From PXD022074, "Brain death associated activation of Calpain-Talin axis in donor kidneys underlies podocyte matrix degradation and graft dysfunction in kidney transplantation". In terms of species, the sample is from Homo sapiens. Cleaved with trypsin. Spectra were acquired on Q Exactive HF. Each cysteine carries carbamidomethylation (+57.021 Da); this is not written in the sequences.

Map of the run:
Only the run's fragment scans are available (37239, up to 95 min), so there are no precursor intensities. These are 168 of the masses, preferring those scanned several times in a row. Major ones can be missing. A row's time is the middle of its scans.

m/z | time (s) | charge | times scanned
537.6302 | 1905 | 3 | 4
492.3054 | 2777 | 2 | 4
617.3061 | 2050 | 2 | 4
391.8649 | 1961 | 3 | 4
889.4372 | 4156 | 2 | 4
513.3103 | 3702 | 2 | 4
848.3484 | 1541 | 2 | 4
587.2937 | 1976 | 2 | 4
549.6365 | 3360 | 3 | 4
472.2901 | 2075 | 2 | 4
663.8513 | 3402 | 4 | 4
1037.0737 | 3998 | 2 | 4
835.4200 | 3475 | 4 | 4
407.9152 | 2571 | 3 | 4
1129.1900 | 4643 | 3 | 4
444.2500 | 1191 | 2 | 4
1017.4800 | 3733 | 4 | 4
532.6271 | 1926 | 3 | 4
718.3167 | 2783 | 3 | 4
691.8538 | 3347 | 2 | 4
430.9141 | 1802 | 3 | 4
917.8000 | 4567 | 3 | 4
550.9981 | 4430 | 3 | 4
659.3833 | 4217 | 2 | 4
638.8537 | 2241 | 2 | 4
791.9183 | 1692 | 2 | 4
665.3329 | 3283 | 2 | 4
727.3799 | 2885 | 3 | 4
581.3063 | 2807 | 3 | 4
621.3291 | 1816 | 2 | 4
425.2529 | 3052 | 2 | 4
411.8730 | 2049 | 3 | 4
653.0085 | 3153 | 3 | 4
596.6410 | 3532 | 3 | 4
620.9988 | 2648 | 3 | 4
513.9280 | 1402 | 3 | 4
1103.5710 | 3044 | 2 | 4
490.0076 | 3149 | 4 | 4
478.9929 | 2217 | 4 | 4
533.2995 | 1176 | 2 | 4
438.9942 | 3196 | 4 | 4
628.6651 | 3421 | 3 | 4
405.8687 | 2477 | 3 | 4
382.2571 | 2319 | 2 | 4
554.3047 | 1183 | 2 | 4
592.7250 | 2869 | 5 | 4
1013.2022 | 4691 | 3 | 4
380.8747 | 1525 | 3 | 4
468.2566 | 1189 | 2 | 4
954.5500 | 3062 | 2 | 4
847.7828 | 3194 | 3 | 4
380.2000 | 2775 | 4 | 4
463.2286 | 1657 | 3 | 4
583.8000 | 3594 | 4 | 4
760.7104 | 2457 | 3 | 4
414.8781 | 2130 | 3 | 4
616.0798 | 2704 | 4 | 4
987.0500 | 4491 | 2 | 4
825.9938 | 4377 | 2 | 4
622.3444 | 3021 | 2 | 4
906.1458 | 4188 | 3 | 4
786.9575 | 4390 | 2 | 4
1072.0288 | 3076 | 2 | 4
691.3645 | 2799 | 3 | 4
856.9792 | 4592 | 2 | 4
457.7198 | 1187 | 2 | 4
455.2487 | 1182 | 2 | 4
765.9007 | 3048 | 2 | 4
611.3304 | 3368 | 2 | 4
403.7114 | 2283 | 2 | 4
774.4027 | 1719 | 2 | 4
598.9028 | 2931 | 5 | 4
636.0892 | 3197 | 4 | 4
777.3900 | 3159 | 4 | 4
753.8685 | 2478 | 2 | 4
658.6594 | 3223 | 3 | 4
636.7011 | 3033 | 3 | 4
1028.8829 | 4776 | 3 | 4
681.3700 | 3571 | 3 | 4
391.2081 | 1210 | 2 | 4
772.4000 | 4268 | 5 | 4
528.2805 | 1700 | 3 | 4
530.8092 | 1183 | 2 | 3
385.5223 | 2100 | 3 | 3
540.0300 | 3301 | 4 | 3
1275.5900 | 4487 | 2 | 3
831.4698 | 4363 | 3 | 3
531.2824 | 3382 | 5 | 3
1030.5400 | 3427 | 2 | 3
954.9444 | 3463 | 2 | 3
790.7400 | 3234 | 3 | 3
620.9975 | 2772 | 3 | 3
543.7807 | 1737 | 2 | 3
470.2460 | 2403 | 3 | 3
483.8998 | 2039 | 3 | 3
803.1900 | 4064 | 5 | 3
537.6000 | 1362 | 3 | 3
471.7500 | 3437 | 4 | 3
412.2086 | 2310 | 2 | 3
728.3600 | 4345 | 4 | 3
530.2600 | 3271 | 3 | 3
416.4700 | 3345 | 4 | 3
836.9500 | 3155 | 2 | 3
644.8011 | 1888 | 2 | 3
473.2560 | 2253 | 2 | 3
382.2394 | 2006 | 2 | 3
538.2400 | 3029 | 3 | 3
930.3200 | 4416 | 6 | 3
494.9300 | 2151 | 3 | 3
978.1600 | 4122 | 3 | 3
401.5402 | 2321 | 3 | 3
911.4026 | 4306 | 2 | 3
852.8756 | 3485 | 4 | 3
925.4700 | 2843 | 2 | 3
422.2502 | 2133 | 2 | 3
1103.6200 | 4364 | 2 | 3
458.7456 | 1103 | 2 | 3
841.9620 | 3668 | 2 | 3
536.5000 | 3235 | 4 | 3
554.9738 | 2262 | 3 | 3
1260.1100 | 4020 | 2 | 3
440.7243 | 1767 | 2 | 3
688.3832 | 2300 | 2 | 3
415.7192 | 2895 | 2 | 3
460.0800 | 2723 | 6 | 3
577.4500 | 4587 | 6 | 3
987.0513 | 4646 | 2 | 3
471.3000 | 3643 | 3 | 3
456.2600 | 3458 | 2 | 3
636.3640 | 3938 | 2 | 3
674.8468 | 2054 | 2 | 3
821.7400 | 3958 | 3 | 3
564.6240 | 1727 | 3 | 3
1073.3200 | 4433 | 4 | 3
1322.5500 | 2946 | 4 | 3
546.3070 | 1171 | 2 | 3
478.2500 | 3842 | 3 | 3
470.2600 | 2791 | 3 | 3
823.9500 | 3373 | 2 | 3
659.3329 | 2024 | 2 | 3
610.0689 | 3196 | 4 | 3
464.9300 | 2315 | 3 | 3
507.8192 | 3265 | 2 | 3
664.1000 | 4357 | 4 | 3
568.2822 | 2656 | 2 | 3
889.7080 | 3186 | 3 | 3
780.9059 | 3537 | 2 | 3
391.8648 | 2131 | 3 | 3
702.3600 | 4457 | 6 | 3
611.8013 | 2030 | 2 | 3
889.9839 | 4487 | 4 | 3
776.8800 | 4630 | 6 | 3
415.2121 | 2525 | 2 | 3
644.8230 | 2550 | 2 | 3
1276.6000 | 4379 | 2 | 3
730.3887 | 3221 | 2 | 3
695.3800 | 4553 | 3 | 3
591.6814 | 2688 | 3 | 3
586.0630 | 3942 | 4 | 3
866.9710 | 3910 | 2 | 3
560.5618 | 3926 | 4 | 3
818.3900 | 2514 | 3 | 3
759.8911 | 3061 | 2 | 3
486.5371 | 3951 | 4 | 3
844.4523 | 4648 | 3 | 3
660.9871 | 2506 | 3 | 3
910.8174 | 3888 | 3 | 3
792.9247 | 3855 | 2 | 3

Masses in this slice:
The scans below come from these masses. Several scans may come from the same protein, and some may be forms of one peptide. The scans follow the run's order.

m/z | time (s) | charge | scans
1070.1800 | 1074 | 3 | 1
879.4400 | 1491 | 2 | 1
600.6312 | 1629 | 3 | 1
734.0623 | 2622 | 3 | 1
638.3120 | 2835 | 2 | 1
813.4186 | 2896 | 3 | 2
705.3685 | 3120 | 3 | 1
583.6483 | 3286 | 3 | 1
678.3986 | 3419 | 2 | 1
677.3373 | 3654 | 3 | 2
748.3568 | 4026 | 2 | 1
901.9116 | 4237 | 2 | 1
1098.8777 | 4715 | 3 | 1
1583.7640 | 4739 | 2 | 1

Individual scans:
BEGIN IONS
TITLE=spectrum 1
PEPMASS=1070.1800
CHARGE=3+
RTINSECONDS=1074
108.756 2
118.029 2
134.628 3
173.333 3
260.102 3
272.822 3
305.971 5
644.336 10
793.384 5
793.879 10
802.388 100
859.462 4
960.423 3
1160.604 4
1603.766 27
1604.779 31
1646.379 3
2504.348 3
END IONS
Interpreted peaks: no assignments
Leading candidate: no confident match

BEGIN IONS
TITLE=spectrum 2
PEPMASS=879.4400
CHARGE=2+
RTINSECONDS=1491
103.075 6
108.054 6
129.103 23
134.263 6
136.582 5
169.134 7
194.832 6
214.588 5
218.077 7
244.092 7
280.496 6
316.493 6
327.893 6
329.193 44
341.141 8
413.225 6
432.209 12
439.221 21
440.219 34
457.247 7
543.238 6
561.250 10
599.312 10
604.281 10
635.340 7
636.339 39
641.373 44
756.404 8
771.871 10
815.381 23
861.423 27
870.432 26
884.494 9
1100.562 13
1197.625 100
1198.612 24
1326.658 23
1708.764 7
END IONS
Interpreted peaks: 329.193 is y3 +PGR | 457.247 is y4 +Q | 641.373 is y6 +AL | 756.404 is y7 +D | 884.494 is y8 +K | 1100.562 is y10 +SE | 1197.625 is y11 +P | 599.312 is y11(2+) | 1326.658 is y12 +E | 771.871 is y14(2+) +TD | 815.381 is y15(2+) +S | 432.209 is b4 | 561.250 is b5 +E | 440.219 is y4-NH3 | 543.238 is b5-H2O | 870.432 is parent-H2O(2+)
Leading candidate: KSTDEPSEKDALQPGR
P(correct): 99%
Source protein: Fructose-1,6-bisphosphatase 1 (FBP1, P09467)

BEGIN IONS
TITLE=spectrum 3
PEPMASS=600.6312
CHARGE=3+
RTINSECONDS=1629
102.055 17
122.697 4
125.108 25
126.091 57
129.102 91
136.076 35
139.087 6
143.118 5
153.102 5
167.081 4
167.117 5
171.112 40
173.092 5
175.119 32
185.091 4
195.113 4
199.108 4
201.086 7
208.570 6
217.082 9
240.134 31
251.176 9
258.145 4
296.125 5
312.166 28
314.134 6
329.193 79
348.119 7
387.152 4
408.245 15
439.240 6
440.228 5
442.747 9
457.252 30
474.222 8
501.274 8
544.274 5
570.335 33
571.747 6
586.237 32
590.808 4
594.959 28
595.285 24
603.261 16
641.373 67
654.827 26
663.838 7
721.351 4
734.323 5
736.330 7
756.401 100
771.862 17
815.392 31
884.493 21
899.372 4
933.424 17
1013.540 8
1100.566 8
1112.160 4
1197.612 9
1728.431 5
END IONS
Compared with scan 2, this peptide measures about 42.01 Da heavier. The peaks in common include that scan's y4, y6, y7, y8, y10, y11, y14(2+) and y15(2+). Shifted by that mass: that scan's b4 to 474.222, b5 to 603.261.
Interpreted peaks: 175.119 is y1 +R | 329.193 is y3 +PG | 457.252 is y4 +Q | 570.335 is y5 +L | 641.373 is y6 +A | 756.401 is y7 +D | 884.493 is y8 +K | 442.747 is y8(2+) | 1013.540 is y9 +E | 1100.566 is y10 +S | 1197.612 is y11 +P | 663.838 is y12(2+) +E | 721.351 is y13(2+) +D | 771.862 is y14(2+) +T | 815.392 is y15(2+) +S | 171.112 is b1 +(+42.01)-K | 258.145 is b2 +S | 474.222 is b4 +TD | 603.261 is b5 +E | 312.166 is y3-NH3 | 439.240 is y4-H2O | 440.228 is y4-NH3 | 590.808 is y11-NH3(2+) | 654.827 is y12-H2O(2+) | 240.134 is b2-H2O | 586.237 is b5-NH3 | 899.372 is b8-NH3 | 571.747 is b10-NH3(2+) | 143.118 is a1 | 594.959 is parent-NH3(3+) | 167.081 is int(PS-H2O) | 185.091 is int(PS) | 217.082 is int(TD) | 296.125 is int(EPS-H2O) | 314.134 is int(EPS) | 102.055 is imm(E)
Leading candidate: (+42.01)-KSTDEPSEKDALQPGR
P(correct): 90%
Source protein: Fructose-1,6-bisphosphatase 1 (FBP1, P09467)

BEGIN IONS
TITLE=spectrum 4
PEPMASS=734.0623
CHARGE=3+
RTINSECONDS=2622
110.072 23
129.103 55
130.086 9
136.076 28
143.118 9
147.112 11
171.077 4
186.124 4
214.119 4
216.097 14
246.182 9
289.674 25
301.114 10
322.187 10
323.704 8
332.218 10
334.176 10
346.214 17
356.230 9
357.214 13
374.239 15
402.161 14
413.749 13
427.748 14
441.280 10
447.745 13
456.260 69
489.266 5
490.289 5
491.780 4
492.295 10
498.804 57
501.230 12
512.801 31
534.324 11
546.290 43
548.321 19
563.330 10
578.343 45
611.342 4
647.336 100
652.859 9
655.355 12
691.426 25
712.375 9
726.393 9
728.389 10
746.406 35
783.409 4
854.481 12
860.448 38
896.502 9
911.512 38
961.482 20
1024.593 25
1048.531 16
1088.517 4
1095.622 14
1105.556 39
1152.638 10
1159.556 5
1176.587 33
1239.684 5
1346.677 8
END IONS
Interpreted peaks: 147.112 is y1 +K | 246.182 is y2 +V | 374.239 is y3 +Q | 489.266 is y4 +D | 546.290 is y5 +G | 647.336 is y6 +T | 746.406 is y7 +V | 860.448 is y8 +N | 961.482 is y9 +T | 1048.531 is y10 +S | 1105.556 is y11 +G | 1176.587 is y12 +A | 1346.677 is y14 +GI | 441.280 is b5 | 578.343 is b6 +H | 289.674 is b6(2+) | 691.426 is b7 +L | 346.214 is b7(2+) | 854.481 is b8 +Y | 427.748 is b8(2+) | 911.512 is b9 +G | 456.260 is b9(2+) | 1024.593 is b10 +I | 512.801 is b10(2+) | 1095.622 is b11 +A | 548.321 is b11(2+) | 1152.638 is b12 +G | 1239.684 is b13 +S | 129.103 is y1-H2O | 130.086 is y1-NH3 | 356.230 is y3-H2O | 357.214 is y3-NH3 | 1088.517 is y11-NH3 | 1159.556 is y12-NH3 | 447.745 is b9-NH3(2+) | 611.342 is b13-H2O(2+) | 728.389 is parent-NH3(3+) | 186.124 is int(NV-CO) | 214.119 is int(NV) | 216.097 is int(TN) | 301.114 is int(GDQ) | 322.187 is int(IAH) | 334.176 is int(LYG) | 402.161 is int(TGDQ) | 110.072 is imm(H) | 136.076 is imm(Y)
Leading candidate: KAGIAHLYGIAGSTNVTGDQVK
P(correct): 99%
Source protein: Fructose-1,6-bisphosphatase 1 (FBP1, P09467)

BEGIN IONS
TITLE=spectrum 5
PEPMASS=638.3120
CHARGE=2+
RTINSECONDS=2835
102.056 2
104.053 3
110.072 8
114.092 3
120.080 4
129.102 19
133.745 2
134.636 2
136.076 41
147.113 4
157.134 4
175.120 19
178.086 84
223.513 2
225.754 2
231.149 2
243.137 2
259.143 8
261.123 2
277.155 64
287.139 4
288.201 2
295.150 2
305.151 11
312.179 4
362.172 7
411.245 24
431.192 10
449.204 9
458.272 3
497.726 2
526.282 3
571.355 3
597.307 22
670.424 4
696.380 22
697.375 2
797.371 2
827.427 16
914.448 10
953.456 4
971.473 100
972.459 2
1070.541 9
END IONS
Interpreted peaks: 175.120 is y1 +R | 312.179 is y2 +H | 411.245 is y3 +V | 597.307 is y5 +AD | 696.380 is y6 +V | 827.427 is y7 +M | 914.448 is y8 +S | 971.473 is y9 +G | 1070.541 is y10 +V | 305.151 is b2 +(+42.01)-YV | 362.172 is b3 +G | 449.204 is b4 +S | 295.150 is y2-NH3 | 953.456 is y9-H2O | 287.139 is b2-H2O | 431.192 is b4-H2O | 178.086 is a1 | 277.155 is a2 | 104.053 is imm(M) | 110.072 is imm(H) | 136.076 is imm(Y)
Leading candidate: (+42.01)-YVGSMVADVHR
P(correct): 85%
Source protein: Fructose-1,6-bisphosphatase 1 (FBP1, P09467) (or a close relative)

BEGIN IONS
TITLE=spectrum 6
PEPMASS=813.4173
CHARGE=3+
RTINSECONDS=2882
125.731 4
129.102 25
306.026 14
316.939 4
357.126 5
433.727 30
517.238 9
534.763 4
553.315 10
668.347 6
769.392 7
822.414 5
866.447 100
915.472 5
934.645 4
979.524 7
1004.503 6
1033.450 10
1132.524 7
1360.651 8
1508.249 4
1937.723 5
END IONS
Interpreted peaks: 553.315 is y4 | 668.347 is y5 +D | 769.392 is y6 +T | 866.447 is y7 +P | 433.727 is y7(2+) | 979.524 is y8 +I | 1033.450 is b11 | 517.238 is b11(2+) | 1132.524 is b12 +V | 1360.651 is b14 +LD | 357.126 is b4-H2O
Leading candidate: (+42.01)-AGGM(+15.99)ATTGKEAVLDVIPTDIHQR
P(correct): 30%
Source protein: Fructose-1,6-bisphosphatase 1 (FBP1, P09467), if the peptide is right

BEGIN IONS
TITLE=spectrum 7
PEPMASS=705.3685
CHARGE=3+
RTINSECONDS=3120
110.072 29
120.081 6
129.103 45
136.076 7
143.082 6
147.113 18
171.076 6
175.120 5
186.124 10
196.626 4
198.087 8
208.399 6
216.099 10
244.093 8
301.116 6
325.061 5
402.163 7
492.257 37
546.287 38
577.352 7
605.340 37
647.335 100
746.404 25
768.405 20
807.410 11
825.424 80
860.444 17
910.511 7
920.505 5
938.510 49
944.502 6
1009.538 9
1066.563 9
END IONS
Against scan 4, this peptide measures about 86.08 Da lighter. The peaks in common include that scan's y1, y5, y6, y7 and y8. Moved by the same mass: scan 4's b6 to 492.257 (b5 here), b7 to 605.340 (b6 here), b8 to 768.405 (b7 here), b9 to 825.424 (b8 here), b10 to 938.510 (b9 here).
Interpreted peaks: 147.113 is y1 +K | 546.287 is y5 | 647.335 is y6 +T | 746.404 is y7 +V | 860.444 is y8 +N | 171.076 is b2 +(+42.01)-AG | 492.257 is b5 +IAH | 605.340 is b6 +L | 768.405 is b7 +Y | 825.424 is b8 +G | 938.510 is b9 +I | 1009.538 is b10 +A | 1066.563 is b11 +G | 129.103 is y1-H2O | 807.410 is b8-H2O | 920.505 is b9-H2O | 143.082 is a2 | 910.511 is a9 | 198.087 is int(TN-H2O) | 216.099 is int(TN) | 244.093 is int(DQ) | 301.116 is int(GDQ) | 402.163 is int(TGDQ) | 110.072 is imm(H) | 136.076 is imm(Y)
Leading candidate: (+42.01)-AGIAHLYGIAGSTNVTGDQVK
P(correct): 85%
Source protein: Fructose-1,6-bisphosphatase 1 (FBP1, P09467)

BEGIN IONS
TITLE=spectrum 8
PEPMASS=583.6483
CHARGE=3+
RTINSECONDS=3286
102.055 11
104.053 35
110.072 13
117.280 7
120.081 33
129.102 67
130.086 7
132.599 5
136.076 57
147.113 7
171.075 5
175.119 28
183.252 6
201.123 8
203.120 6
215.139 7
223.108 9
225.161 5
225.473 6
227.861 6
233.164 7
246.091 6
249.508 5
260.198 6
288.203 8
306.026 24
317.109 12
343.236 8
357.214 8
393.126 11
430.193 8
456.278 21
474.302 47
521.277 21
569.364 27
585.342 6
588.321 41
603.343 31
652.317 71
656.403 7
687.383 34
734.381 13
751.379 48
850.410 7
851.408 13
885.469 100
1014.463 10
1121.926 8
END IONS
Interpreted peaks: 147.113 is y1 +K | 260.198 is y2 +L | 521.277 is y4 +NM(+15.99) | 652.317 is y5 +M | 751.379 is y6 +V | 357.214 is b3 +KLD | 456.278 is b4 +V | 569.364 is b5 +L | 656.403 is b6 +S | 885.469 is b8 +ND | 129.102 is y1-H2O | 130.086 is y1-NH3 | 343.236 is y3-CH4SO | 588.321 is y5-CH4SO | 687.383 is y6-CH4SO | 225.161 is b2-NH3 | 317.109 is int(SND) | 393.126 is int(MNM(+15.99)) | 430.193 is int(LSND) | 104.053 is imm(M)
Leading candidate: KLDVLSNDLVMNM(+15.99)LK
P(correct): 98%
Source protein: Fructose-1,6-bisphosphatase 1 (FBP1, P09467)

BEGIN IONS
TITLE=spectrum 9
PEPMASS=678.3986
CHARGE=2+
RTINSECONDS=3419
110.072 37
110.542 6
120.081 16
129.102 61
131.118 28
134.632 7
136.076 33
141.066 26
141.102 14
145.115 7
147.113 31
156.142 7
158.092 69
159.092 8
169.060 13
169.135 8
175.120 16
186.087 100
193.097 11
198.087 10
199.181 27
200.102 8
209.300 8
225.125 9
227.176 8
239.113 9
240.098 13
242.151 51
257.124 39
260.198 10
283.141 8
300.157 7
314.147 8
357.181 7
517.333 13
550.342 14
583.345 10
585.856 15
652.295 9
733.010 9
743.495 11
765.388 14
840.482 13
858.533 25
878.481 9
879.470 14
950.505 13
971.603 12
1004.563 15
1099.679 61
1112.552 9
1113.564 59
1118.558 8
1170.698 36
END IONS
Interpreted peaks: 147.113 is y1 +K | 260.198 is y2 +L | 517.333 is y4 +KE | 743.495 is y6 +LL | 858.533 is y7 +D | 971.603 is y8 +L | 1099.679 is y10 +GA | 550.342 is y10(2+) | 1170.698 is y11 +A | 585.856 is y11(2+) | 186.087 is b2 +NA | 257.124 is b3 +A | 314.147 is b4 +G | 129.102 is y1-H2O | 169.060 is b2-NH3 | 239.113 is b3-H2O | 240.098 is b3-NH3 | 158.092 is a2 | 199.181 is int(LL-CO) | 200.102 is int(AAG) | 227.176 is int(LL) | 242.151 is int(GAL) | 300.157 is int(ALD)
Leading candidate: NAAGALDLLKELK
P(correct): 99%
Source protein: Transcription elongation factor A protein 1 (TCEA1, P23193)

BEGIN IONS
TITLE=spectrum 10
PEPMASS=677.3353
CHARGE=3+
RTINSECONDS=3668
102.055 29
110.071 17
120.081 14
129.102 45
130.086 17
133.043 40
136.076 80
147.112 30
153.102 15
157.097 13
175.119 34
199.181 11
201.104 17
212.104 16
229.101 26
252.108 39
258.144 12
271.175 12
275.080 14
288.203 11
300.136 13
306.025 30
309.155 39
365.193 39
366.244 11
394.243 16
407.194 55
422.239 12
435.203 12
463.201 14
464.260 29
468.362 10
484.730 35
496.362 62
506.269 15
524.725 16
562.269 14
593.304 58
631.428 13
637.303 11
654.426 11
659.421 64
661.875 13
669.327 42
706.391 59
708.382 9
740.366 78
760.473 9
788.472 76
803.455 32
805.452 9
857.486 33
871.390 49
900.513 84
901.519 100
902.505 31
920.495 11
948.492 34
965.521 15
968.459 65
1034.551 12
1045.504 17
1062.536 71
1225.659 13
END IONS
Interpreted peaks: 147.112 is y1 +K | 407.194 is y3 +ME | 506.269 is y4 +V | 669.327 is y5 +Y | 740.366 is y6 +A | 871.390 is y7 +M | 968.459 is y8 +P | 484.730 is y8(2+) | 496.362 is b4 | 659.421 is b5 +Y | 788.472 is b6 +E | 948.492 is b7 +C | 1062.536 is b8 +N | 129.102 is y1-H2O | 130.086 is y1-NH3 | 258.144 is y2-H2O | 366.244 is b3-NH3 | 1045.504 is b8-NH3 | 637.303 is b10-NH3(2+) | 468.362 is a4 | 631.428 is a5 | 760.473 is a6 | 920.495 is a7 | 201.104 is int(PM-CO) | 212.104 is int(NP) | 229.101 is int(PM) | 275.080 is int(CN) | 300.136 is int(PMA) | 463.201 is int(PMAY) | 562.269 is int(PMAYV) | 102.055 is imm(E) | 133.043 is imm(C(cam)) | 136.076 is imm(Y)
Leading candidate: LRLLYECNPMAYVMEK
P(correct): 99%
Source protein: Fructose-1,6-bisphosphatase 1 (FBP1, P09467)
Probable co-eluting peptide: NHLVEIPPNLPSSLVELR/3 at m/z 676.38, with 175.119 is y1 | 252.108 is b2 | 288.203 is y2 | 365.193 is b3 | 464.260 is b4 | 593.304 is b5 | 803.455 is y7 | 900.513 is y8

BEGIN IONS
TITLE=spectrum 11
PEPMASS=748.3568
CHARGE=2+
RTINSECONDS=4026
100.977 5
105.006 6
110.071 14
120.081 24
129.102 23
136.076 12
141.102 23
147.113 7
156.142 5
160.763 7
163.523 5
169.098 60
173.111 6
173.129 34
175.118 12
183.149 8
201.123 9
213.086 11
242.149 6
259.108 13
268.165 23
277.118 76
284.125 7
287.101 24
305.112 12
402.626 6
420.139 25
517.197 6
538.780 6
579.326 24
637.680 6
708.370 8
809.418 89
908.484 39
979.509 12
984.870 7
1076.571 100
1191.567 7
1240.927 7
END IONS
Interpreted peaks: 175.118 is y1 +R | 579.326 is y4 +YIQ | 708.370 is y5 +E | 809.418 is y6 +T | 908.484 is y7 +V | 979.509 is y8 +A | 1076.571 is y9 +P | 538.780 is y9(2+) | 305.112 is b2 +(+42.01)-DF | 420.139 is b3 +D | 517.197 is b4 +P | 287.101 is b2-H2O | 277.118 is a2 | 141.102 is int(PA-CO) | 169.098 is int(PA) | 173.129 is int(VT-CO) | 201.123 is int(VT) | 213.086 is int(DP) | 242.149 is int(IQ) | 268.165 is int(PAV) | 284.125 is int(DPA) | 120.081 is imm(F) | 136.076 is imm(Y)
Leading candidate: (+42.01)-DFDPAVTEYIQR
P(correct): 80%
Source protein: Fructose-1,6-bisphosphatase 1 (FBP1, P09467), if the peptide is right

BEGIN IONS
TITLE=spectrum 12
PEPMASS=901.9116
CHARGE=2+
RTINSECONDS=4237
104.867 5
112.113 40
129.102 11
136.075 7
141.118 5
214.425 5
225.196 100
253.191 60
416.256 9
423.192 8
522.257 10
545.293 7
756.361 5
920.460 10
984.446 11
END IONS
Interpreted peaks: 423.192 is y3 +M(+15.99)EK | 522.257 is y4 +V | 756.361 is y6 +AY | 984.446 is y8 +PM | 253.191 is b2 +(+26.02)-LL | 416.256 is b3 +Y | 545.293 is b4 +E | 129.102 is y1-H2O | 920.460 is y8-CH4SO | 112.113 is a1 | 225.196 is a2 | 136.075 is imm(Y)
Leading candidate: (+26.02)-LLYECNPMAYVM(+15.99)EK
P(correct): 85%
Source protein: Fructose-1,6-bisphosphatase 1 (FBP1, P09467)

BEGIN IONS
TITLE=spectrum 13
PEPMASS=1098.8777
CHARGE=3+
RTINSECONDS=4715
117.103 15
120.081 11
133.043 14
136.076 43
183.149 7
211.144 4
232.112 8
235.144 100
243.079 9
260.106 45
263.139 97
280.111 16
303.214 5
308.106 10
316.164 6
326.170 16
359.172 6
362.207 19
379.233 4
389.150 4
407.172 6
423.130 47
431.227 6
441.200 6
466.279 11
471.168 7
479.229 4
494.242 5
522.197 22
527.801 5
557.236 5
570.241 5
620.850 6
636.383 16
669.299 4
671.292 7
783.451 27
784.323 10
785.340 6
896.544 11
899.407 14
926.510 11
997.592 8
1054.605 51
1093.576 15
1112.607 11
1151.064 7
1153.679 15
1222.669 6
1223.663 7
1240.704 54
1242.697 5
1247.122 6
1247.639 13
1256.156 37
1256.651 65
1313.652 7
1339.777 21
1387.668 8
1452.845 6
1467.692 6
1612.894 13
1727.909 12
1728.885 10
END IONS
Interpreted peaks: 303.214 is y2 +RK | 466.279 is y3 +Y | 636.383 is y5 +GI | 783.451 is y6 +F | 896.544 is y7 +I | 997.592 is y8 +T | 1054.605 is y9 +G | 527.801 is y9(2+) | 1153.679 is y10 +V | 1240.704 is y11 +S | 620.850 is y11(2+) | 1339.777 is y12 +V | 1452.845 is y13 +L | 1612.894 is y14 +C | 1727.909 is y15 +D | 1093.576 is y20(2+) | 1151.064 is y21(2+) +D | 1256.156 is y23(2+) +PL | 1313.652 is y24(2+) +D | 263.139 is b2 +YV | 362.207 is b3 +V | 669.299 is b5 +CF | 784.323 is b6 +D | 1223.663 is y11-NH3 | 1247.122 is y23-H2O(2+) | 1247.639 is y23-NH3(2+) | 235.144 is a2 | 183.149 is int(PL-CO) | 211.144 is int(PL) | 232.112 is int(VC-CO) | 260.106 is int(VC) | 280.111 is int(CF-CO) | 308.106 is int(CF) | 326.170 is int(DPL) | 359.172 is int(VVC) | 389.150 is int(IDC) | 407.172 is int(VCF) | 423.130 is int(CFD) | 441.200 is int(DPLD) | 120.081 is imm(F) | 133.043 is imm(C(cam)) | 136.076 is imm(Y) | 1256.651 is y23(2+) 13C
Leading candidate: YVVCFDPLDGSSNIDCLVSVGTIFGIYRK
P(correct): 99%
Source protein: Fructose-1,6-bisphosphatase 1 (FBP1, P09467)

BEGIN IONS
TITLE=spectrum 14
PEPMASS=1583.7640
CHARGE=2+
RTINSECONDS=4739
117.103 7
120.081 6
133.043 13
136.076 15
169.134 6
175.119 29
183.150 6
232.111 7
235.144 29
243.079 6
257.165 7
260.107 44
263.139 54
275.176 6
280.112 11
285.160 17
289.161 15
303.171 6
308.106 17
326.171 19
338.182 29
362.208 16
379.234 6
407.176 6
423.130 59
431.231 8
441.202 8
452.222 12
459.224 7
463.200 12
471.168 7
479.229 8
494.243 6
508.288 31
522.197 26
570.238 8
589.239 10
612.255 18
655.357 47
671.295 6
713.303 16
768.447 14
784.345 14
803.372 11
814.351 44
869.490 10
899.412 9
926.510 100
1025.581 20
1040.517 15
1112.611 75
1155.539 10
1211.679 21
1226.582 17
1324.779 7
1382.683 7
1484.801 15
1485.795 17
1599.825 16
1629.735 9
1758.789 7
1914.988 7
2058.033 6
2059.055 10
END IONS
Relative to scan 13, this peptide measures about 128.10 Da lighter. The peaks in common include that scan's b2 and b3. Shifted by that mass: that scan's y2 to 175.119 (y1 here), y3 to 338.182 (y2 here), y5 to 508.288 (y4 here), y6 to 655.357 (y5 here), y7 to 768.447 (y6 here).
Interpreted peaks: 175.119 is y1 +R | 338.182 is y2 +Y | 508.288 is y4 +GI | 655.357 is y5 +F | 768.447 is y6 +I | 869.490 is y7 +T | 926.510 is y8 +G | 1025.581 is y9 +V | 1112.611 is y10 +S | 1211.679 is y11 +V | 1484.801 is y13 +CL | 1599.825 is y14 +D | 2058.033 is y19 | 263.139 is b2 +YV | 362.208 is b3 +V | 235.144 is a2 | 232.111 is int(VC-CO) | 260.107 is int(VC) | 280.112 is int(CF-CO) | 308.106 is int(CF) | 326.171 is int(DPL) | 407.176 is int(VCF) | 423.130 is int(CFD) | 441.202 is int(DPLD) | 120.081 is imm(F) | 133.043 is imm(C(cam)) | 136.076 is imm(Y) | 1485.795 is y13 13C
Leading candidate: YVVCFDPLDGSSNIDCLVSVGTIFGIYR
P(correct): 99%
Source protein: Fructose-1,6-bisphosphatase 1 (FBP1, P09467)

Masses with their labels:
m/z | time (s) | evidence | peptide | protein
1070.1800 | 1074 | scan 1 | no label | -
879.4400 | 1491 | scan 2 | KSTDEPSEKDALQPGR | FBP1
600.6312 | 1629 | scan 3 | (+42.01)-KSTDEPSEKDALQPGR | FBP1
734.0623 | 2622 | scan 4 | KAGIAHLYGIAGSTNVTGDQVK | FBP1
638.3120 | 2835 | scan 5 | (+42.01)-YVGSMVADVHR | FBP1 (or a close relative)
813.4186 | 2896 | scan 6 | (+42.01)-AGGM(+15.99)ATTGKEAVLDVIPTDIHQR (only a guess) | FBP1, if the peptide is right
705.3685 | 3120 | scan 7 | (+42.01)-AGIAHLYGIAGSTNVTGDQVK | FBP1
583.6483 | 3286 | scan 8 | KLDVLSNDLVMNM(+15.99)LK | FBP1
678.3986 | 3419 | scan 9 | NAAGALDLLKELK | TCEA1
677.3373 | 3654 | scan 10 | LRLLYECNPMAYVMEK | FBP1
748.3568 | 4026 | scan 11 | (+42.01)-DFDPAVTEYIQR (uncertain) | FBP1, if the peptide is right
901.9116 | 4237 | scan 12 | (+26.02)-LLYECNPMAYVM(+15.99)EK | FBP1
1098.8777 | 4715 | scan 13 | YVVCFDPLDGSSNIDCLVSVGTIFGIYRK | FBP1
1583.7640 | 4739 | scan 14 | YVVCFDPLDGSSNIDCLVSVGTIFGIYR | FBP1

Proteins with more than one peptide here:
- Scans 2, 3, 4, 5, 7, 8, 10, 12, 13 and 14: 9 peptides of Fructose-1,6-bisphosphatase 1 (FBP1, P09467). These scans cover residues 51-87, 114-158, 245-255 and 276-291 of its 338 residues. 1 of the peptides could also come from a close relative. Scans 6 and 11 may belong here too.